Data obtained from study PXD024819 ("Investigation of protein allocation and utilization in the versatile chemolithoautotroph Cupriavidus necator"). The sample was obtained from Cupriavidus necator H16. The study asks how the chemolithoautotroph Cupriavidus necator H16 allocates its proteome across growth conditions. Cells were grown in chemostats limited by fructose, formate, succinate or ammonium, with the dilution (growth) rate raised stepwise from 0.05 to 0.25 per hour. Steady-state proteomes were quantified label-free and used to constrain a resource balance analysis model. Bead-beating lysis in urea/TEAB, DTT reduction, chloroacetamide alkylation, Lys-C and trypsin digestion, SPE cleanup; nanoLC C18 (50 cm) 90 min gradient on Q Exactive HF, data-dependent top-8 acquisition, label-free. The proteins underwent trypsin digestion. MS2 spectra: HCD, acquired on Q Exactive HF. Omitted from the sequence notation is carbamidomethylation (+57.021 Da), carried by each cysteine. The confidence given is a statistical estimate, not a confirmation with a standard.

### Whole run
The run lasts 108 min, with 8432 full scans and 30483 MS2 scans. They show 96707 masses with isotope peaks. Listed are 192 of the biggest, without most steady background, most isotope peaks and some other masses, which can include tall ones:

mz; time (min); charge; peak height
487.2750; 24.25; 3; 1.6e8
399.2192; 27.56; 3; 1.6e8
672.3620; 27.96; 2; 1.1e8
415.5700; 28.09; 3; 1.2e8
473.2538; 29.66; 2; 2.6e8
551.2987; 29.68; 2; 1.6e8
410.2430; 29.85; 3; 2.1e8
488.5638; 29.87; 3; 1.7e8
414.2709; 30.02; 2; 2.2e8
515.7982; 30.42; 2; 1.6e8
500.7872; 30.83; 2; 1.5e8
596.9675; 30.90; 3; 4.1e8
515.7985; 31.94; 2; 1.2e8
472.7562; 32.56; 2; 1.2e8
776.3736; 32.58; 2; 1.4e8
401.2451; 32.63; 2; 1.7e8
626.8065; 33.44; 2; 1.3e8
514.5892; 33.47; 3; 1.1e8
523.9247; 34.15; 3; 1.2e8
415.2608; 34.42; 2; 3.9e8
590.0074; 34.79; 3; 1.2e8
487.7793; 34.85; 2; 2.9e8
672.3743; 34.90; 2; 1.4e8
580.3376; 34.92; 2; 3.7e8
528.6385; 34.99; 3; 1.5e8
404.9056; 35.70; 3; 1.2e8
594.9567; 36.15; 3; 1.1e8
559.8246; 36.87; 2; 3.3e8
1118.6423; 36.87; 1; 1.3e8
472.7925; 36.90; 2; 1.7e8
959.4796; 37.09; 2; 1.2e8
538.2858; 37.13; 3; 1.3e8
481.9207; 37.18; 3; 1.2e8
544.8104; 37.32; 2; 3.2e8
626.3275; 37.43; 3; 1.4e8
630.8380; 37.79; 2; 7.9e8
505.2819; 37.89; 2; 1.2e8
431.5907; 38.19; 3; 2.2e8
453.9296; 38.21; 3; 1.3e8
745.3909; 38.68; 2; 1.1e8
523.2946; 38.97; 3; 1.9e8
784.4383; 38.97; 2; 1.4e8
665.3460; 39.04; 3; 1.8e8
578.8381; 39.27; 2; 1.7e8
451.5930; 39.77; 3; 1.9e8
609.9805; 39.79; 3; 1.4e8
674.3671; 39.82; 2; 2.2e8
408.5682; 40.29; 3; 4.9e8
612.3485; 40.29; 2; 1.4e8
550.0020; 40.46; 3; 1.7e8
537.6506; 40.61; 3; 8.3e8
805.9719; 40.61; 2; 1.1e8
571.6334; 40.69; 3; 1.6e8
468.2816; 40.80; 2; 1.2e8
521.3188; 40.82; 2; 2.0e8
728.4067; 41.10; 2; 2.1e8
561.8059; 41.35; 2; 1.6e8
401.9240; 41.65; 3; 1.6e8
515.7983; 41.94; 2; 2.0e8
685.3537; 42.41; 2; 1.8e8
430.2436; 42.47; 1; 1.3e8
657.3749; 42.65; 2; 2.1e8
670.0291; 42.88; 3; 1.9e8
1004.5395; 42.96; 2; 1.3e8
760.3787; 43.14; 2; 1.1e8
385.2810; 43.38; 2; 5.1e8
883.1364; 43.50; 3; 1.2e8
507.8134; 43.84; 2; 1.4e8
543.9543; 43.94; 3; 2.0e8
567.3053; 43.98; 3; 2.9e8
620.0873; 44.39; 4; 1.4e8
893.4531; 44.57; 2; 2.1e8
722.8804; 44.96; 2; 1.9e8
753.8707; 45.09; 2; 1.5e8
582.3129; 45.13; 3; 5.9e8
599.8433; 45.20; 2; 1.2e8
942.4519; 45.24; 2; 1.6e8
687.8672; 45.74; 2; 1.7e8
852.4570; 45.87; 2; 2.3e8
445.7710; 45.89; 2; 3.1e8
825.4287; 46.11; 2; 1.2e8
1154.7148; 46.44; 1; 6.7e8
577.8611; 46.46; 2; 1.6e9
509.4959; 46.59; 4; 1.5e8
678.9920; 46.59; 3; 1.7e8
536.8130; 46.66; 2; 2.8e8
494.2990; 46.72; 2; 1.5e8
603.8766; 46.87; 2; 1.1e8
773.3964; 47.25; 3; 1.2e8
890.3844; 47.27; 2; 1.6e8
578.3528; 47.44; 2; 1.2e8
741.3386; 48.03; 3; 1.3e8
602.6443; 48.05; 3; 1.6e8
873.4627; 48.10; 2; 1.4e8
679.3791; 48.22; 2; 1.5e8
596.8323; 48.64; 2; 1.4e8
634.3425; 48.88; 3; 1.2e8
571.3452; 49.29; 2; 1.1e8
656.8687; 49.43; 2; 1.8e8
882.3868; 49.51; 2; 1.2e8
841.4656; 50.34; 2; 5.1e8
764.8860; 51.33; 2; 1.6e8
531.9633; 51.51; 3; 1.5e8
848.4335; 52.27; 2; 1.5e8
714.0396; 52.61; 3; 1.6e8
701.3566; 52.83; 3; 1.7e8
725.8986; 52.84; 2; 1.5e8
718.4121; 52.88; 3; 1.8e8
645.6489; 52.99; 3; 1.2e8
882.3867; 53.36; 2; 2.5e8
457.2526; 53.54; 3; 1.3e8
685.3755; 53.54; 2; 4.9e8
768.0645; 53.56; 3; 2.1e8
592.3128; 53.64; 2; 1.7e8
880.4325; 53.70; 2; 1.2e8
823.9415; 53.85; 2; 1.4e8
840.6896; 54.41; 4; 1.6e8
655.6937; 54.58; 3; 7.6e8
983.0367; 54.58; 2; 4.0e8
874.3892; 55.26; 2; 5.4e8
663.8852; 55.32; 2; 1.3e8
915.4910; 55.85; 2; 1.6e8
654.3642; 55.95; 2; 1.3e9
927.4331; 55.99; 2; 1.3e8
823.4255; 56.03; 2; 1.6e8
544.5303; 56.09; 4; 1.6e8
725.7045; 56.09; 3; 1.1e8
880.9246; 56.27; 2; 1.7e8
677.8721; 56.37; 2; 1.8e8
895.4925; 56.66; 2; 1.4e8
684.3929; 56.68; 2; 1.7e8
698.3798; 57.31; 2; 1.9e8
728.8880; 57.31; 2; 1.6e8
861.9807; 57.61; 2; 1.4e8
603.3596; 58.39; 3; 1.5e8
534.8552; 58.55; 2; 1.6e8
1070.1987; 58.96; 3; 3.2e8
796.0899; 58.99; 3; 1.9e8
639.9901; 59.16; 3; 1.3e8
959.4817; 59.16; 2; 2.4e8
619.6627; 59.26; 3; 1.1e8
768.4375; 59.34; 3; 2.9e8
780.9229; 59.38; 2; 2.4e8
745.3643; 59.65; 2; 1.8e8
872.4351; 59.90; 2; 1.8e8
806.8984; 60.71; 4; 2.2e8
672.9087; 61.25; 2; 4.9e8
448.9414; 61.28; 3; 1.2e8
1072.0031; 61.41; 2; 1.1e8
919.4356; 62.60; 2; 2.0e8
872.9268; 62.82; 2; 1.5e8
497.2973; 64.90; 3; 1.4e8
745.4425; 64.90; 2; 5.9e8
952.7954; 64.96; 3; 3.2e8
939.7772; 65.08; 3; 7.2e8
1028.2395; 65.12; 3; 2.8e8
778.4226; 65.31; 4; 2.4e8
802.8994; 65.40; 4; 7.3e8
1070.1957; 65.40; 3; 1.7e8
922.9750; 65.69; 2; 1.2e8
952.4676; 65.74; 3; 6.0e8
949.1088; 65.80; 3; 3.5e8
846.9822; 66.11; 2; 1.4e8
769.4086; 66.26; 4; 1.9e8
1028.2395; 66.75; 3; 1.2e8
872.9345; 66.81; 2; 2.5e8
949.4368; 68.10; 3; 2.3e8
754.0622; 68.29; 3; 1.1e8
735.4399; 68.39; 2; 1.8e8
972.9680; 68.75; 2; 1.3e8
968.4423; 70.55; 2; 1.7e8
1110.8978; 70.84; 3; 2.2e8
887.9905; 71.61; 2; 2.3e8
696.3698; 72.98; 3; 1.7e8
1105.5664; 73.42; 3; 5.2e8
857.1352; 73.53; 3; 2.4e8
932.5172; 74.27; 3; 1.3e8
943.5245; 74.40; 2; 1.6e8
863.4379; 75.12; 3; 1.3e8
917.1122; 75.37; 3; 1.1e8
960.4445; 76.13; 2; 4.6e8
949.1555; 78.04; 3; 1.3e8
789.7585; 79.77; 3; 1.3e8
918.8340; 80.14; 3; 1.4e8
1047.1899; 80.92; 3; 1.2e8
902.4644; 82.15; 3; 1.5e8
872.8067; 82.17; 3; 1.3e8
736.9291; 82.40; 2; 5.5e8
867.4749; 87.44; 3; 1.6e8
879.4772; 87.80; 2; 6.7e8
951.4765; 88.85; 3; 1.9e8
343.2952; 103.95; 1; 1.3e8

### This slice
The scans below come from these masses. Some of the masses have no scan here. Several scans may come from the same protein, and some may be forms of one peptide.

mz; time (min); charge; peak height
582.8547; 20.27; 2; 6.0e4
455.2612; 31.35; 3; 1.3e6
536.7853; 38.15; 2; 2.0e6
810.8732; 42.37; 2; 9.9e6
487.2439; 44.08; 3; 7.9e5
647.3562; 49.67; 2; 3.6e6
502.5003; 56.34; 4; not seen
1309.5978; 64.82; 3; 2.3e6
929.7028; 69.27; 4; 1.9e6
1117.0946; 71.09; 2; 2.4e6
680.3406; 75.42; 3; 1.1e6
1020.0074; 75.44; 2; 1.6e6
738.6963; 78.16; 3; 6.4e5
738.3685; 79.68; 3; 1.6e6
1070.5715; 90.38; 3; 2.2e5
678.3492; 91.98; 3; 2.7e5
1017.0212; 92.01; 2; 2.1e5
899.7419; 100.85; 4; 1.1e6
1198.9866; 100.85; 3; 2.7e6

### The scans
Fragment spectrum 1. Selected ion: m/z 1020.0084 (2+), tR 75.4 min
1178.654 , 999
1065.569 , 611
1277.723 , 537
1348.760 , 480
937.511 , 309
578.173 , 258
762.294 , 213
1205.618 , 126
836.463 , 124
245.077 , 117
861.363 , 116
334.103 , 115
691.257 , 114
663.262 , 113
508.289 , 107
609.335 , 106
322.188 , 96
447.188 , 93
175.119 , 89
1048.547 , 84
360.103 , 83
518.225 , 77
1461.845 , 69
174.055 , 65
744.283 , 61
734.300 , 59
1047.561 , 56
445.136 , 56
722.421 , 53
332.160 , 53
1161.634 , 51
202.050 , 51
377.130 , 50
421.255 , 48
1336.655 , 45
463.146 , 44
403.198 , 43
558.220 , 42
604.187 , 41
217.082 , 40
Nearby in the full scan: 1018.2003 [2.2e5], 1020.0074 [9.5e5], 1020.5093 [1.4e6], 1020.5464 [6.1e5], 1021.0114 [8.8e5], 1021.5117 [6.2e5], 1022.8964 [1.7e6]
Ion assignments: 175.119 (y1 +R) | 322.188 (y2 +F) | 421.255 (y3 +V) | 508.289 (y4 +S) | 609.335 (y5 +T) | 722.421 (y6 +L) | 836.463 (y7 +N) | 937.511 (y8 +T) | 1065.569 (y9 +Q) | 1178.654 (y10 +I) | 1277.723 (y11 +V) | 1348.760 (y12 +A) | 1461.845 (y13 +L) | 245.077 (b2 +DE) | 360.103 (b3 +D) | 578.173 (b4 +W[Dioxidation]) | 691.257 (b5 +L) | 762.294 (b6 +A) | 861.363 (b7 +V) | 1047.561 (y9-H2O) | 1048.547 (y9-NH3) | 1161.634 (y10-NH3) | 744.283 (b6-H2O) | 217.082 (a2) | 663.262 (a5) | 734.300 (a6) | 332.160 (int. W[Dioxidation]L) | 334.103 (int. DW[Dioxidation]) | 403.198 (int. W[Dioxidation]LA) | 445.136 (int. EDW[Dioxidation]-H2O) | 447.188 (int. DW[Dioxidation]L) | 463.146 (int. EDW[Dioxidation]) | 518.225 (int. DW[Dioxidation]LA)
Best match: DEDW[Dioxidation]LAVIQTNLTSVFR, probability 0.90

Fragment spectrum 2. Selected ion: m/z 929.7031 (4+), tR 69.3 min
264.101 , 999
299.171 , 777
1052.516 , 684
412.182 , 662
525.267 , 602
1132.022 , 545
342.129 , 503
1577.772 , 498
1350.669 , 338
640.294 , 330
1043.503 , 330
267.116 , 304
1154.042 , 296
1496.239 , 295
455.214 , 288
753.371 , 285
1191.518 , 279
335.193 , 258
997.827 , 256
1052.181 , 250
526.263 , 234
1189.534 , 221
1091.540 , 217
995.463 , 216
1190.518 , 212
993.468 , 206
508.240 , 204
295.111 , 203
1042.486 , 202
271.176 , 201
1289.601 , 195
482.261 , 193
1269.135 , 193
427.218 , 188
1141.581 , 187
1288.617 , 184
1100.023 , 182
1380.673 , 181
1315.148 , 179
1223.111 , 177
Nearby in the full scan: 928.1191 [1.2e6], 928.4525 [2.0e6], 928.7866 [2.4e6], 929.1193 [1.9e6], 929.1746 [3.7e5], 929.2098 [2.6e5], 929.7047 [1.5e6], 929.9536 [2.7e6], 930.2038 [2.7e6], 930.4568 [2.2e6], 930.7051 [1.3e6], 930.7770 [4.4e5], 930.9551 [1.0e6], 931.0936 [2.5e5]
Ion assignments: 264.101 (y2 +MN) | 299.171 (b3 +LGQ) | 525.267 (b5 +PE) | 640.294 (b6 +D) | 753.371 (b7 +I) | 1380.673 (y27-H2O++) | 508.240 (b5-NH3) | 1091.540 (b11-NH3) | 271.176 (a3) | 342.129 (int. PED) | 412.182 (int. GQPE) | 455.214 (int. PEDI)
Best match: LGQPEDIANAVAFLAGPHAAYITGTTLHVN[Deamidated]GGMYMN, probability 0.35; else LGQPEDIAN[Deamidated]AVAFLAGPHAAYITGTTLHVNGGMYMN, probability 0.10

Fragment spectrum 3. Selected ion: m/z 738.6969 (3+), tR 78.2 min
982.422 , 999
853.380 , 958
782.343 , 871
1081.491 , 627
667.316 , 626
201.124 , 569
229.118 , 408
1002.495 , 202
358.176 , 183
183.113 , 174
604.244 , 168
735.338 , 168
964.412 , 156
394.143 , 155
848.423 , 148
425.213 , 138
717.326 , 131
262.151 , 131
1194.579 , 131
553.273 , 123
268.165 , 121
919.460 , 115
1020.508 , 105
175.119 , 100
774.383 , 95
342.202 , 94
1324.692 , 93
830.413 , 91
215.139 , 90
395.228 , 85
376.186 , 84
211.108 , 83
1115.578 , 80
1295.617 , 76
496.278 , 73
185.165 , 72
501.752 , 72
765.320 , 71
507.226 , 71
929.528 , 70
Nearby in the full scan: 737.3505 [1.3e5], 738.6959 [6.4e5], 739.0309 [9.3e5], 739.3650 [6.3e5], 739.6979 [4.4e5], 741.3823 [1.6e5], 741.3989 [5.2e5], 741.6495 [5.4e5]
Ion assignments: 175.119 (y1 +R) | 262.151 (y2 +S) | 425.213 (y3 +Y) | 553.273 (y4 +Q) | 667.316 (y5 +N) | 782.343 (y6 +N[Deamidated]) | 853.380 (y7 +A) | 982.422 (y8 +E) | 1081.491 (y9 +V) | 1194.579 (y10 +L) | 1295.617 (y11 +T) | 229.118 (b2 +EV) | 376.186 (b3 +F) | 507.226 (b4 +M) | 735.338 (b6 +DL) | 848.423 (b7 +L) | 919.460 (b8 +A) | 1020.508 (b9 +T) | 765.320 (y6-NH3) | 964.412 (y8-H2O) | 211.108 (b2-H2O) | 358.176 (b3-H2O) | 604.244 (b5-H2O) | 717.326 (b6-H2O) | 830.413 (b7-H2O) | 1002.495 (b9-H2O) | 1115.578 (b10-H2O) | 201.124 (a2) | 215.139 (int. TL) | 342.202 (int. DLL) | 394.143 (int. FMD)
Best match: EVFMDLLATLVEAN[Deamidated]NQYSR, probability 0.98

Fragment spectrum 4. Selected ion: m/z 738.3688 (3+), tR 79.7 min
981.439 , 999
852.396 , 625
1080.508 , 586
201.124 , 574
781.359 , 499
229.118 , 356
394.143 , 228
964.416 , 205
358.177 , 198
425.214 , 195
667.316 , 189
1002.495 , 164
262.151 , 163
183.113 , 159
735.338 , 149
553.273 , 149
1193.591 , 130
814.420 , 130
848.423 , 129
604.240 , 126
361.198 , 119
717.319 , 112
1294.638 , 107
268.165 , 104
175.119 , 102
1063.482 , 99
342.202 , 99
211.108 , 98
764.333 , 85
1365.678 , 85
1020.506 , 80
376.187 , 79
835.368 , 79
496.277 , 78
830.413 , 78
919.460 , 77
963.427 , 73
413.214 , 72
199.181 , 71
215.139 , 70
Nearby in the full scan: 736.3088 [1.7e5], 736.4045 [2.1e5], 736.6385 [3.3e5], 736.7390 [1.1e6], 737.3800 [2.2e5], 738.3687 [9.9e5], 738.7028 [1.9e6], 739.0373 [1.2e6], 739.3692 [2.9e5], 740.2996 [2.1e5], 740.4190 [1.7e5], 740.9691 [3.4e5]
Compared with scan 3, this peptide measures about 0.98 Da lighter. Recurring here: that scan's b7, b8, b9, y1, y2, y3, y4 and y5. Shifted by that mass: scan 3's y6 to 781.359, y7 to 852.396, y8 to 981.439, y9 to 1080.508, y10 to 1193.591.
Ion assignments: 175.119 (y1 +R) | 262.151 (y2 +S) | 425.214 (y3 +Y) | 553.273 (y4 +Q) | 667.316 (y5 +N) | 781.359 (y6 +N) | 852.396 (y7 +A) | 981.439 (y8 +E) | 1080.508 (y9 +V) | 1193.591 (y10 +L) | 1294.638 (y11 +T) | 1365.678 (y12 +A) | 229.118 (b2 +EV) | 376.187 (b3 +F) | 735.338 (b6 +MDL) | 848.423 (b7 +L) | 919.460 (b8 +A) | 1020.506 (b9 +T) | 764.333 (y6-NH3) | 835.368 (y7-NH3) | 963.427 (y8-H2O) | 964.416 (y8-NH3) | 1063.482 (y9-NH3) | 211.108 (b2-H2O) | 358.177 (b3-H2O) | 604.240 (b5-H2O) | 830.413 (b7-H2O) | 1002.495 (b9-H2O) | 201.124 (a2) | 215.139 (int. TL) | 342.202 (int. DLL) | 394.143 (int. FMD)
Best match: EVFMDLLATLVEANNQYSR, probability 0.99

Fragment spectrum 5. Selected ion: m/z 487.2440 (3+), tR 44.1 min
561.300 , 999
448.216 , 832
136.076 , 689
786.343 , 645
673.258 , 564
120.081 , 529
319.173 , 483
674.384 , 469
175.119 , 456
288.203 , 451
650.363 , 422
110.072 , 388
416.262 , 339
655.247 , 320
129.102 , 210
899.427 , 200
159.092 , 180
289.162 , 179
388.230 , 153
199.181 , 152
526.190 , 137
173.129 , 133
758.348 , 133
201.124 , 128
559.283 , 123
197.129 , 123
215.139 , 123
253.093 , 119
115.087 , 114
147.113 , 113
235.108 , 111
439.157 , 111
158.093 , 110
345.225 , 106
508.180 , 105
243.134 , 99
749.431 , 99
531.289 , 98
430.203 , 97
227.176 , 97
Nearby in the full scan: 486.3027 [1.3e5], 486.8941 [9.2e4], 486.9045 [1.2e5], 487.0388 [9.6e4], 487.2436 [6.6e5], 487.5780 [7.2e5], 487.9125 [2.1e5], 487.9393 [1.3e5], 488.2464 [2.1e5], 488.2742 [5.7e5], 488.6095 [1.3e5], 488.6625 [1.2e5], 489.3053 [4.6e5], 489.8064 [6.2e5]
Ion assignments: 175.119 (y1 +R) | 319.173 (y3 +SG) | 448.216 (y4 +E) | 561.300 (y5 +L) | 674.384 (y6 +L) | 253.093 (b2 +DH) | 439.157 (b4 +GE) | 526.190 (b5 +S) | 673.258 (b6 +F) | 786.343 (b7 +L) | 899.427 (b8 +L) | 158.093 (y1-NH3) | 430.203 (y4-H2O) | 508.180 (b5-H2O) | 655.247 (b6-H2O) | 758.348 (a7) | 199.181 (int. LL-CO) | 215.139 (int. LE-CO) | 227.176 (int. LL) | 235.108 (int. SF) | 243.134 (int. LE) | 110.072 (immonium H) | 120.081 (immonium F)
Best match: DHGESFLLLESGR, probability 0.99

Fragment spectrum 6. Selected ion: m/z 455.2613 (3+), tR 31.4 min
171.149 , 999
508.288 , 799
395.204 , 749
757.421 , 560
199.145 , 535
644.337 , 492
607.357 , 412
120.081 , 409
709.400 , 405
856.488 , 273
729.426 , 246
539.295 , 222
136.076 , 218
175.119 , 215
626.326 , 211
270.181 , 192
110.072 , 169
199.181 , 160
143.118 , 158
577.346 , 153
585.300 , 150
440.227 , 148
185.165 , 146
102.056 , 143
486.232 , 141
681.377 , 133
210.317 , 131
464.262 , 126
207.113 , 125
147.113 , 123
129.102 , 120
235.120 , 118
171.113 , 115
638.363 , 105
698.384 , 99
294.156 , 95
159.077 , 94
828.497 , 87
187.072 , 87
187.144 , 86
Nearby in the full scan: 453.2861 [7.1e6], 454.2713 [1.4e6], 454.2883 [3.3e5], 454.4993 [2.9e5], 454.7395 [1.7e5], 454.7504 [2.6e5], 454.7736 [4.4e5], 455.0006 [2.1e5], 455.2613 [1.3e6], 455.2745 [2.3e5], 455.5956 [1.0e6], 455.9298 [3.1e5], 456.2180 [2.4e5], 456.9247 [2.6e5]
Ion assignments: 175.119 (y1 +R) | 395.204 (y3 +GY) | 508.288 (y4 +L) | 607.357 (y5 +V) | 644.337 (b6) | 757.421 (b7 +I) | 856.488 (b8 +V) | 626.326 (b6-H2O) | 729.426 (a7) | 828.497 (a8) | 143.118 (int. LG-CO) | 159.077 (int. GT) | 171.113 (int. LG) | 270.181 (int. VLG) | 102.056 (immonium E) | 136.076 (immonium Y)
Best match: IRESGTIVLGYR, probability 0.90

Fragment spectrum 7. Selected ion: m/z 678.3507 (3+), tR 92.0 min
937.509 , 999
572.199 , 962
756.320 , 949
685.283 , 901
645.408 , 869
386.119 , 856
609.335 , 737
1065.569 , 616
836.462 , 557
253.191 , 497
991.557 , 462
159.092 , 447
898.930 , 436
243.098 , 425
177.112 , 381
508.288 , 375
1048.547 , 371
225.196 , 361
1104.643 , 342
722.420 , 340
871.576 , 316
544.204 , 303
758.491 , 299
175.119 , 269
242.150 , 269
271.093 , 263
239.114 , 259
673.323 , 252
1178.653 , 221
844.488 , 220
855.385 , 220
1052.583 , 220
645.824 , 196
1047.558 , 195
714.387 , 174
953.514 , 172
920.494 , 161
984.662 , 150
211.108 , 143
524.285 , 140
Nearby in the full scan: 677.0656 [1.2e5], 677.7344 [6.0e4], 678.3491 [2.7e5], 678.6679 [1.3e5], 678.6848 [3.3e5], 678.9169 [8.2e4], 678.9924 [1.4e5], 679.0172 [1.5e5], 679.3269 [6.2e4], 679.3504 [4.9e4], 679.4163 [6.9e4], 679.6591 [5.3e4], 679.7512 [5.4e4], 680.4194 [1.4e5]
Relative to scan 1, the neutral mass is about 5.97 Da lighter. The peaks in common include scan 1's y1, y4, y5, y6, y7, y8, y9 and y10. Shifted by that mass: that scan's b4 to 572.199, b5 to 685.283, b6 to 756.320, b7 to 855.385.
Ion assignments: 175.119 (y1 +R) | 508.288 (y4 +SVF) | 609.335 (y5 +T) | 722.420 (y6 +L) | 836.462 (y7 +N) | 937.509 (y8 +T) | 1065.569 (y9 +Q) | 1178.653 (y10 +I) | 271.093 (b2 +[Delta:H(2)C(2)]-DE) | 386.119 (b3 +D) | 572.199 (b4 +W) | 685.283 (b5 +L) | 756.320 (b6 +A) | 855.385 (b7 +V) | 1047.558 (y9-H2O) | 1048.547 (y9-NH3) | 524.285 (y9-H2O++) | 243.098 (a2) | 544.204 (a4) | 242.150 (int. IQ) | 159.092 (immonium W)
Best match: [Delta:H(2)C(2)]-DEDWLAVIQTNLTSVFR, probability 0.85

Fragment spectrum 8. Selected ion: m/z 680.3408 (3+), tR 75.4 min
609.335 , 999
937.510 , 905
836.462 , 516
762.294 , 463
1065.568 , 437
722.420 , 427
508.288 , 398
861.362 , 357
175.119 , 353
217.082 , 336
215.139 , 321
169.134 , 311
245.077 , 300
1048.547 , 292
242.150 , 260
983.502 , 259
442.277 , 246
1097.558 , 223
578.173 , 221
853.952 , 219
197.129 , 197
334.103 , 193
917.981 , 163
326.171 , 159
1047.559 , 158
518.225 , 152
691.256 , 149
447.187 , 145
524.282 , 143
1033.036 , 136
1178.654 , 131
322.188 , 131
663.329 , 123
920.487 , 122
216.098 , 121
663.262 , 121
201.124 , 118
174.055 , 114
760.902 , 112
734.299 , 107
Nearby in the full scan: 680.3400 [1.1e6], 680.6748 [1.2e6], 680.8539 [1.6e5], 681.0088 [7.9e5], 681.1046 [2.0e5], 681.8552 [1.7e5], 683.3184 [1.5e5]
Same neutral mass as scan 1, at another charge and at about the same time. The peaks in common include scan 1's y2, y4, y5, y6, y7, y8, y9 and y10.
Ion assignments: 175.119 (y1 +R) | 322.188 (y2 +F) | 508.288 (y4 +SV) | 609.335 (y5 +T) | 722.420 (y6 +L) | 836.462 (y7 +N) | 937.510 (y8 +T) | 1065.568 (y9 +Q) | 1178.654 (y10 +I) | 245.077 (b2 +DE) | 578.173 (b4 +DW[Dioxidation]) | 691.256 (b5 +L) | 762.294 (b6 +A) | 861.362 (b7 +V) | 920.487 (y8-NH3) | 1047.559 (y9-H2O) | 1048.547 (y9-NH3) | 524.282 (y9-H2O++) | 217.082 (a2) | 663.262 (a5) | 734.299 (a6) | 197.129 (int. LT-H2O) | 215.139 (int. LT) | 216.098 (int. TN) | 242.150 (int. IQ) | 334.103 (int. DW[Dioxidation]) | 447.187 (int. DW[Dioxidation]L) | 518.225 (int. DW[Dioxidation]LA)
Best match: DEDW[Dioxidation]LAVIQTNLTSVFR, probability 0.85

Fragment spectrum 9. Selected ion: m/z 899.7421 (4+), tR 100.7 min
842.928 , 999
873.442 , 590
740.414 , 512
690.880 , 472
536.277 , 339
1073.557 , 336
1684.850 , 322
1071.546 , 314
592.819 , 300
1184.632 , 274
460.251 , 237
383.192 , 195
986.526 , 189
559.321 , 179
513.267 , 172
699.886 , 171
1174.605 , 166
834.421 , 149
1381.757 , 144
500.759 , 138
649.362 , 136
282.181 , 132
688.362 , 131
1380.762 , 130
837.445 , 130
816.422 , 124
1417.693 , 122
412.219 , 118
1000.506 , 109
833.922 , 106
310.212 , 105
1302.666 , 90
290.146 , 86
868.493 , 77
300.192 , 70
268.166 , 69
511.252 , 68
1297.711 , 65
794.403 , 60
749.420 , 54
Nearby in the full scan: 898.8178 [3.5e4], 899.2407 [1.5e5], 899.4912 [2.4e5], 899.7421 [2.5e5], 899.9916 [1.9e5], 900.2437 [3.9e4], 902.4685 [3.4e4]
Ion assignments: 290.146 (y2 +DR) | 460.251 (y4 +GL) | 559.321 (y5 +V) | 688.362 (y6 +E) | 816.422 (y7 +Q) | 873.442 (y8 +G) | 986.526 (y9 +L) | 1073.557 (y10 +S) | 1174.605 (y11 +T) | 1302.666 (y12 +Q) | 1417.693 (y13 +D) | 794.403 (y15++ +GL) | 1684.850 (y16 +P) | 842.928 (y16++) | 412.219 (b4) | 513.267 (b5 +T) | 837.445 (b8 +PVQ) | 1000.506 (b9 +Y) | 1071.546 (b10 +A) | 1184.632 (b11 +I) | 1297.711 (b12 +L) | 833.922 (y16-H2O++) | 834.421 (y16-NH3++) | 1380.762 (b13-H2O) | 268.166 (int. LPG) | 282.181 (int. VLS-H2O) | 300.192 (int. VLS) | 310.212 (int. VLP) | 383.192 (int. PGLD) | 511.252 (int. PGLDQ) | 1381.757 (b13-H2O 13C)
Best match: SPNITPVQYAILTVLSVLPGLDQTSLGQEVGLDR picked at isotope +2, probability 0.99

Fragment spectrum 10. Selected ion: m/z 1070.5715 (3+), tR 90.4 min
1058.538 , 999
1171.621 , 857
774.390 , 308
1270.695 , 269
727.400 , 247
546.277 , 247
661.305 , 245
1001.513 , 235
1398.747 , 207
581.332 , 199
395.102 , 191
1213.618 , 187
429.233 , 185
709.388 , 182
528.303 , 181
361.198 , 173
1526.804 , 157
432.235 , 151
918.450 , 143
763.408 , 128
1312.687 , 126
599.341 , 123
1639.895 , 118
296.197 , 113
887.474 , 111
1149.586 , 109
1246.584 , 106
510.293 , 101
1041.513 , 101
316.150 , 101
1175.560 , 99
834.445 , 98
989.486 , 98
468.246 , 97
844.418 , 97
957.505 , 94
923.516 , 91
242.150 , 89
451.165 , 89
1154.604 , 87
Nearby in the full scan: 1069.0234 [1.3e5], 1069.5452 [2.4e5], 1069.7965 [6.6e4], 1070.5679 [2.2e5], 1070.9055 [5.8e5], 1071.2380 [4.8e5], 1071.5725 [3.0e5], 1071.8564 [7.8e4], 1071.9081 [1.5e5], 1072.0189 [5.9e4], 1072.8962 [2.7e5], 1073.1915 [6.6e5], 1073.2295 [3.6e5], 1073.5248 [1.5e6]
Ion assignments: 361.198 (y2 +WR) | 432.235 (y3 +A) | 546.277 (y4 +N) | 661.305 (y5 +D) | 774.390 (y6 +L) | 887.474 (y7 +L) | 1001.513 (y8 +N) | 1058.538 (y9 +G) | 1171.621 (y10 +L) | 1270.695 (y11 +V) | 1398.747 (y12 +Q) | 1526.804 (y13 +Q) | 1639.895 (y14 +L) | 429.233 (b4) | 528.303 (b5 +V) | 599.341 (b6 +A) | 727.400 (b7 +Q) | 923.516 (b9 +PV) | 1041.513 (y9-NH3) | 1154.604 (y10-NH3) | 296.197 (b3-H2O) | 510.293 (b5-H2O) | 581.332 (b6-H2O) | 709.388 (b7-H2O) | 242.150 (int. QL) | 316.150 (int. TVD)
Best match: LTVDVAQPVVFDASQLQQVLGNLLDNAWR, probability 0.99

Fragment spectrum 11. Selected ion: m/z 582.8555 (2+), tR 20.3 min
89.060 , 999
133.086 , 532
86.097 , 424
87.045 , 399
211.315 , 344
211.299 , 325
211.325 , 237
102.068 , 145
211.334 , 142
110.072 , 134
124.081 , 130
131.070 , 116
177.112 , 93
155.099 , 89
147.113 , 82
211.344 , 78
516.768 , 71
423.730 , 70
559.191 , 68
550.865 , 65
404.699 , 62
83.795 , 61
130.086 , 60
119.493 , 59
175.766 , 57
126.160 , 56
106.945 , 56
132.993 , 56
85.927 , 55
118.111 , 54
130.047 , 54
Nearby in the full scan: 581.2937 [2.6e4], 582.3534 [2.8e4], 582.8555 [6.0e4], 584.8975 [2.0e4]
Ion assignments: no assignments
Best match: unknown

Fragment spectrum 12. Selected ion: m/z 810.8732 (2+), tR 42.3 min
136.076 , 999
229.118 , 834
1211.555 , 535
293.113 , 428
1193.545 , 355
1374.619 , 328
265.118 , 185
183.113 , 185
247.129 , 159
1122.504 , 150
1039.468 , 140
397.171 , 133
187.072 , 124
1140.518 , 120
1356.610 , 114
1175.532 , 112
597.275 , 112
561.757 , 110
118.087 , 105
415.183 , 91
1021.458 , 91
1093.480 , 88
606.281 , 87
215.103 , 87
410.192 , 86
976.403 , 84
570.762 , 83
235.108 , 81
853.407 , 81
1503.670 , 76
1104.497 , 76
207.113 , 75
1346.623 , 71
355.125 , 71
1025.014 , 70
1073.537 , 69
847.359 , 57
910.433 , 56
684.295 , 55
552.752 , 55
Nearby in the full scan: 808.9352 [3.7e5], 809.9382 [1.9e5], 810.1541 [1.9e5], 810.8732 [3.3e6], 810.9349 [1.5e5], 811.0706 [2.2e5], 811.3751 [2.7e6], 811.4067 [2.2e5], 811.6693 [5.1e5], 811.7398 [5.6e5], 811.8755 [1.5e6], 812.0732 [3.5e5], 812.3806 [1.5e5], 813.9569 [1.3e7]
Ion assignments: 118.087 (y1 +V) | 247.129 (y2 +E) | 410.192 (y3 +Y) | 1093.480 (y10) | 187.072 (b2 +EG) | 415.183 (b4 +LD) | 853.407 (b8) | 910.433 (b9 +G) | 1039.468 (b10 +E) | 1140.518 (b11 +T) | 570.762 (b11++) | 1211.555 (b12 +A) | 606.281 (b12++) | 1374.619 (b13 +Y) | 1503.670 (b14 +E) | 229.118 (y2-H2O) | 397.171 (b4-H2O) | 1021.458 (b10-H2O) | 1122.504 (b11-H2O) | 561.757 (b11-H2O++) | 1193.545 (b12-H2O) | 597.275 (b12-H2O++) | 1356.610 (b13-H2O) | 1346.623 (a13) | 207.113 (int. AY-CO) | 235.108 (int. AY) | 265.118 (int. YE-CO) | 293.113 (int. YE) | 136.076 (immonium Y)
Best match: EGLDITSHGETAYEV, probability 0.99

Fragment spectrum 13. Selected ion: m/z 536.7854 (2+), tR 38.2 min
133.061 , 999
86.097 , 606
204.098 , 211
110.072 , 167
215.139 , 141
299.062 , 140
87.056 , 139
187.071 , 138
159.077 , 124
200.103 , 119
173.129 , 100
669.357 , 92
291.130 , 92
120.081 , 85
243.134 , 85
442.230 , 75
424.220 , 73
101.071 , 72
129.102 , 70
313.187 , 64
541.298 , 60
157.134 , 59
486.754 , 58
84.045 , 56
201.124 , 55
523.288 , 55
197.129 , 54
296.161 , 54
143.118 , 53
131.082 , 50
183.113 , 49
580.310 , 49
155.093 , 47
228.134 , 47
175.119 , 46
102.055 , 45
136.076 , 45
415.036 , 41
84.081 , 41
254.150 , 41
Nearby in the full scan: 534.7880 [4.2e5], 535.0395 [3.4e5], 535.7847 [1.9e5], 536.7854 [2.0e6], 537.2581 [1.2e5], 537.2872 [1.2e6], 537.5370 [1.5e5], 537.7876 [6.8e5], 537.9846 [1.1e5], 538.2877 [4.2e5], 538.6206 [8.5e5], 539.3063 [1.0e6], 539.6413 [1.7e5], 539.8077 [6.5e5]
Ion assignments: 442.230 (b4) | 541.298 (b5 +V) | 669.357 (b6 +Q) | 129.102 (y1-H2O) | 296.161 (b3-H2O) | 424.220 (b4-H2O) | 523.288 (b5-H2O) | 157.134 (a2) | 84.045 (immonium E-H2O) | 84.081 (immonium K-NH3) | 86.097 (immonium L/I) | 101.071 (immonium Q) | 102.055 (immonium E)
Best match: IAEQVQQEK, probability 0.90

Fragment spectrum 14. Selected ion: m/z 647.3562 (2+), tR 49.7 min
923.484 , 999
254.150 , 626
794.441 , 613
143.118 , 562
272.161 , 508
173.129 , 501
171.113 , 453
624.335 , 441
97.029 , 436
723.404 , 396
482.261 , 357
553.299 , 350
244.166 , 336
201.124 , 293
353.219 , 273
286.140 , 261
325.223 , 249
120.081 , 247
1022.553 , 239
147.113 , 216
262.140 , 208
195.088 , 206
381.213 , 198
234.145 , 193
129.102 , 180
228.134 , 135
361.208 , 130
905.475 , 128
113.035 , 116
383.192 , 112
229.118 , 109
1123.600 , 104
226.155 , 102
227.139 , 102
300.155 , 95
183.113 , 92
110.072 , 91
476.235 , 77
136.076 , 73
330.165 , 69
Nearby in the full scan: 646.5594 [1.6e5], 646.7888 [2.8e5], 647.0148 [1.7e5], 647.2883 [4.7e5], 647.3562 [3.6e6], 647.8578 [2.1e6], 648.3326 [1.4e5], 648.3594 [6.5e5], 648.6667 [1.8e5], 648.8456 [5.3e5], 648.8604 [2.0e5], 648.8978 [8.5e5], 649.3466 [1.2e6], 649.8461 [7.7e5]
Ion assignments: 147.113 (y1 +K) | 234.145 (y2 +S) | 381.213 (y3 +F) | 482.261 (y4 +T) | 553.299 (y5 +A) | 624.335 (y6 +A) | 723.404 (y7 +V) | 794.441 (y8 +A) | 923.484 (y9 +E) | 1022.553 (y10 +V) | 1123.600 (y11 +T) | 171.113 (b2 +GL) | 272.161 (b3 +T) | 129.102 (y1-H2O) | 905.475 (y9-H2O) | 254.150 (b3-H2O) | 353.219 (b4-H2O) | 143.118 (a2) | 244.166 (a3) | 173.129 (int. TV-CO) | 183.113 (int. TV-H2O) | 201.124 (int. TV) | 229.118 (int. VE) | 300.155 (int. VEA) | 330.165 (int. TVE) | 120.081 (immonium F)
Best match: GLTVEAVAATFSK, probability 0.99

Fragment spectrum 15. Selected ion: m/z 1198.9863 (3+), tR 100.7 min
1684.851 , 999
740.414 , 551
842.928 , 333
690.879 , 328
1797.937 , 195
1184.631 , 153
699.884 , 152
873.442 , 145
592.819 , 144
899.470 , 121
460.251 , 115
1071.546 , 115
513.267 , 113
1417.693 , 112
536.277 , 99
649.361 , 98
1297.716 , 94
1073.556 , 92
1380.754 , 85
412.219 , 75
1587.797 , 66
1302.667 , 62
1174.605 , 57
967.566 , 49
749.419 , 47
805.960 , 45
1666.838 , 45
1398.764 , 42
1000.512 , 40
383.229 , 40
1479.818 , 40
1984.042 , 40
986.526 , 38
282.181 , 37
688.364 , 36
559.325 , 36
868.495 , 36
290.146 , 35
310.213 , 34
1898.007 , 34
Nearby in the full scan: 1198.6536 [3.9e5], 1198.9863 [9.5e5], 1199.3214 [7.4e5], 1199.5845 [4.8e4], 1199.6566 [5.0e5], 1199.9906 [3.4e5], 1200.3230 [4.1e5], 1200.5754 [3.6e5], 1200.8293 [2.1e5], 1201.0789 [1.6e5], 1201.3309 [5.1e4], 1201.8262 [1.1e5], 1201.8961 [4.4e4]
Ion assignments: 290.146 (y2 +DR) | 460.251 (y4 +GL) | 559.325 (y5 +V) | 688.364 (y6 +E) | 873.442 (y8 +GQ) | 986.526 (y9 +L) | 1073.556 (y10 +S) | 1174.605 (y11 +T) | 1302.667 (y12 +Q) | 1417.693 (y13 +D) | 1587.797 (y15 +GL) | 1684.851 (y16 +P) | 842.928 (y16++) | 1797.937 (y17 +L) | 899.470 (y17++) | 1984.042 (y19 +SV) | 412.219 (b4) | 513.267 (b5 +T) | 1000.512 (b9) | 1071.546 (b10 +A) | 1184.631 (b11 +I) | 1297.716 (b12 +L) | 1398.764 (b13 +T) | 1666.838 (y16-H2O) | 1380.754 (b13-H2O) | 1479.818 (b14-H2O) | 310.213 (int. VLP)
Best match: SPNITPVQYAILTVLSVLPGLDQTSLGQEVGLDR picked at isotope +1, probability 0.98

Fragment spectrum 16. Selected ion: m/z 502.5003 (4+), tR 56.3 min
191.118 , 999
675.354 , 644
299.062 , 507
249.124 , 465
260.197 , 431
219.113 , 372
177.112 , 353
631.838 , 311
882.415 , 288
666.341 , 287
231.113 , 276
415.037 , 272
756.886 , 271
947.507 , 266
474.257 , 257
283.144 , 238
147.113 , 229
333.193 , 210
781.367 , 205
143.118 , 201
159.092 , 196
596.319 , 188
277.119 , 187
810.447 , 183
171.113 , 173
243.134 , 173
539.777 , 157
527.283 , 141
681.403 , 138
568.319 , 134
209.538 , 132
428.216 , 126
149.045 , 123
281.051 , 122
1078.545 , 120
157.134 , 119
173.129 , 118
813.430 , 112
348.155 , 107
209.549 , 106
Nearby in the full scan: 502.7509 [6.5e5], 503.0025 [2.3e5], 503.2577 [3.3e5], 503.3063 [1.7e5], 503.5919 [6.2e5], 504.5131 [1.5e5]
Ion assignments: 147.113 (y1 +K) | 260.197 (y2 +L) | 568.319 (y5 +GHN) | 681.403 (y6 +L) | 810.447 (y7 +E) | 947.507 (y8 +H) | 474.257 (y8++) | 1078.545 (y9 +M) | 539.777 (y9++) | 596.319 (y10++ +L) | 631.838 (y11++ +A) | 675.354 (y12++ +S) | 756.886 (y13++ +Y) | 219.113 (b2 +AF) | 348.155 (b3 +E) | 191.118 (a2) | 143.118 (int. LG-CO) | 171.113 (int. LG) | 243.134 (int. EL) | 249.124 (int. FE-CO) | 277.119 (int. FE)
Best match: AFEFYSALMHELGHNLK, probability 0.99

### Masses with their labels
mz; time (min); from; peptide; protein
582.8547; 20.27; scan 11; unknown; -
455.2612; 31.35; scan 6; IRESGTIVLGYR; ABC-type transporter, periplasmic component: PAAT family (Q0K0Q5)
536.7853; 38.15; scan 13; IAEQVQQEK; histidine kinase (Q0K6Q8)
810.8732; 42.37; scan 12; EGLDITSHGETAYEV; amtB
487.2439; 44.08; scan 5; DHGESFLLLESGR; ABC-type transporter, periplasmic component: PAAT family (Q0K0Q5)
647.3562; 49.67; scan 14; GLTVEAVAATFSK; amtB
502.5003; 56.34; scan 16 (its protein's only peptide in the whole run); AFEFYSALMHELGHNLK; VOC family protein (A0AAE5ZI24) (rests on one peptide)
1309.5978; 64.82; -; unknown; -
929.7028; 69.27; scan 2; LGQPEDIANAVAFLAGPHAAYITGTTLHVN[Deamidated]GGMYMN (only a guess); fabG, if the peptide is right
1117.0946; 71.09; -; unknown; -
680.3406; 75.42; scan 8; DEDW[Dioxidation]LAVIQTNLTSVFR; fabG
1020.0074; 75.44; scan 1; DEDW[Dioxidation]LAVIQTNLTSVFR; fabG
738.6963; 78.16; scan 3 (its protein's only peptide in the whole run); EVFMDLLATLVEAN[Deamidated]NQYSR; MarR family transcriptional regulator (A0AAE6DIV3) (rests on one peptide)
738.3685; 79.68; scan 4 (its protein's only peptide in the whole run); EVFMDLLATLVEANNQYSR; MarR family transcriptional regulator (A0AAE6DIV3) (rests on one peptide)
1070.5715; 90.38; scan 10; LTVDVAQPVVFDASQLQQVLGNLLDNAWR; histidine kinase (Q0K6Q8)
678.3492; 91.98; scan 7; [Delta:H(2)C(2)]-DEDWLAVIQTNLTSVFR; fabG
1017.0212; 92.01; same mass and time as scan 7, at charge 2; [Delta:H(2)C(2)]-DEDWLAVIQTNLTSVFR; fabG
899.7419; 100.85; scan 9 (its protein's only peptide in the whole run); SPNITPVQYAILTVLSVLPGLDQTSLGQEVGLDR picked at isotope +2; MarR family transcriptional regulator (A0AAE6DIV3) (rests on one peptide)
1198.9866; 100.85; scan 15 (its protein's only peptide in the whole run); SPNITPVQYAILTVLSVLPGLDQTSLGQEVGLDR picked at isotope +1; MarR family transcriptional regulator (A0AAE6DIV3) (rests on one peptide)

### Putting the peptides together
- Scans 3, 4, 9 and 15: 2 peptides of MarR family transcriptional regulator (E6A55_23180, A0AAE6DIV3). These scans cover residues 55-88 and 152-170 of its 176 residues.
- Scans 5 and 6: 2 peptides of ABC-type transporter, periplasmic component: PAAT family (H16_B1634, Q0K0Q5). These scans cover residues 48-59 and 196-208 of its 312 residues.
- Scans 10 and 13: 2 peptides of histidine kinase (H16_A3238, Q0K6Q8). These scans cover residues 424-432 and 559-587 of its 701 residues.
- Scans 12 and 14: 2 peptides of Ammonium transporter (amtB, Q0KEU9). These scans cover residues 161-173 and 501-515 of its 515 residues.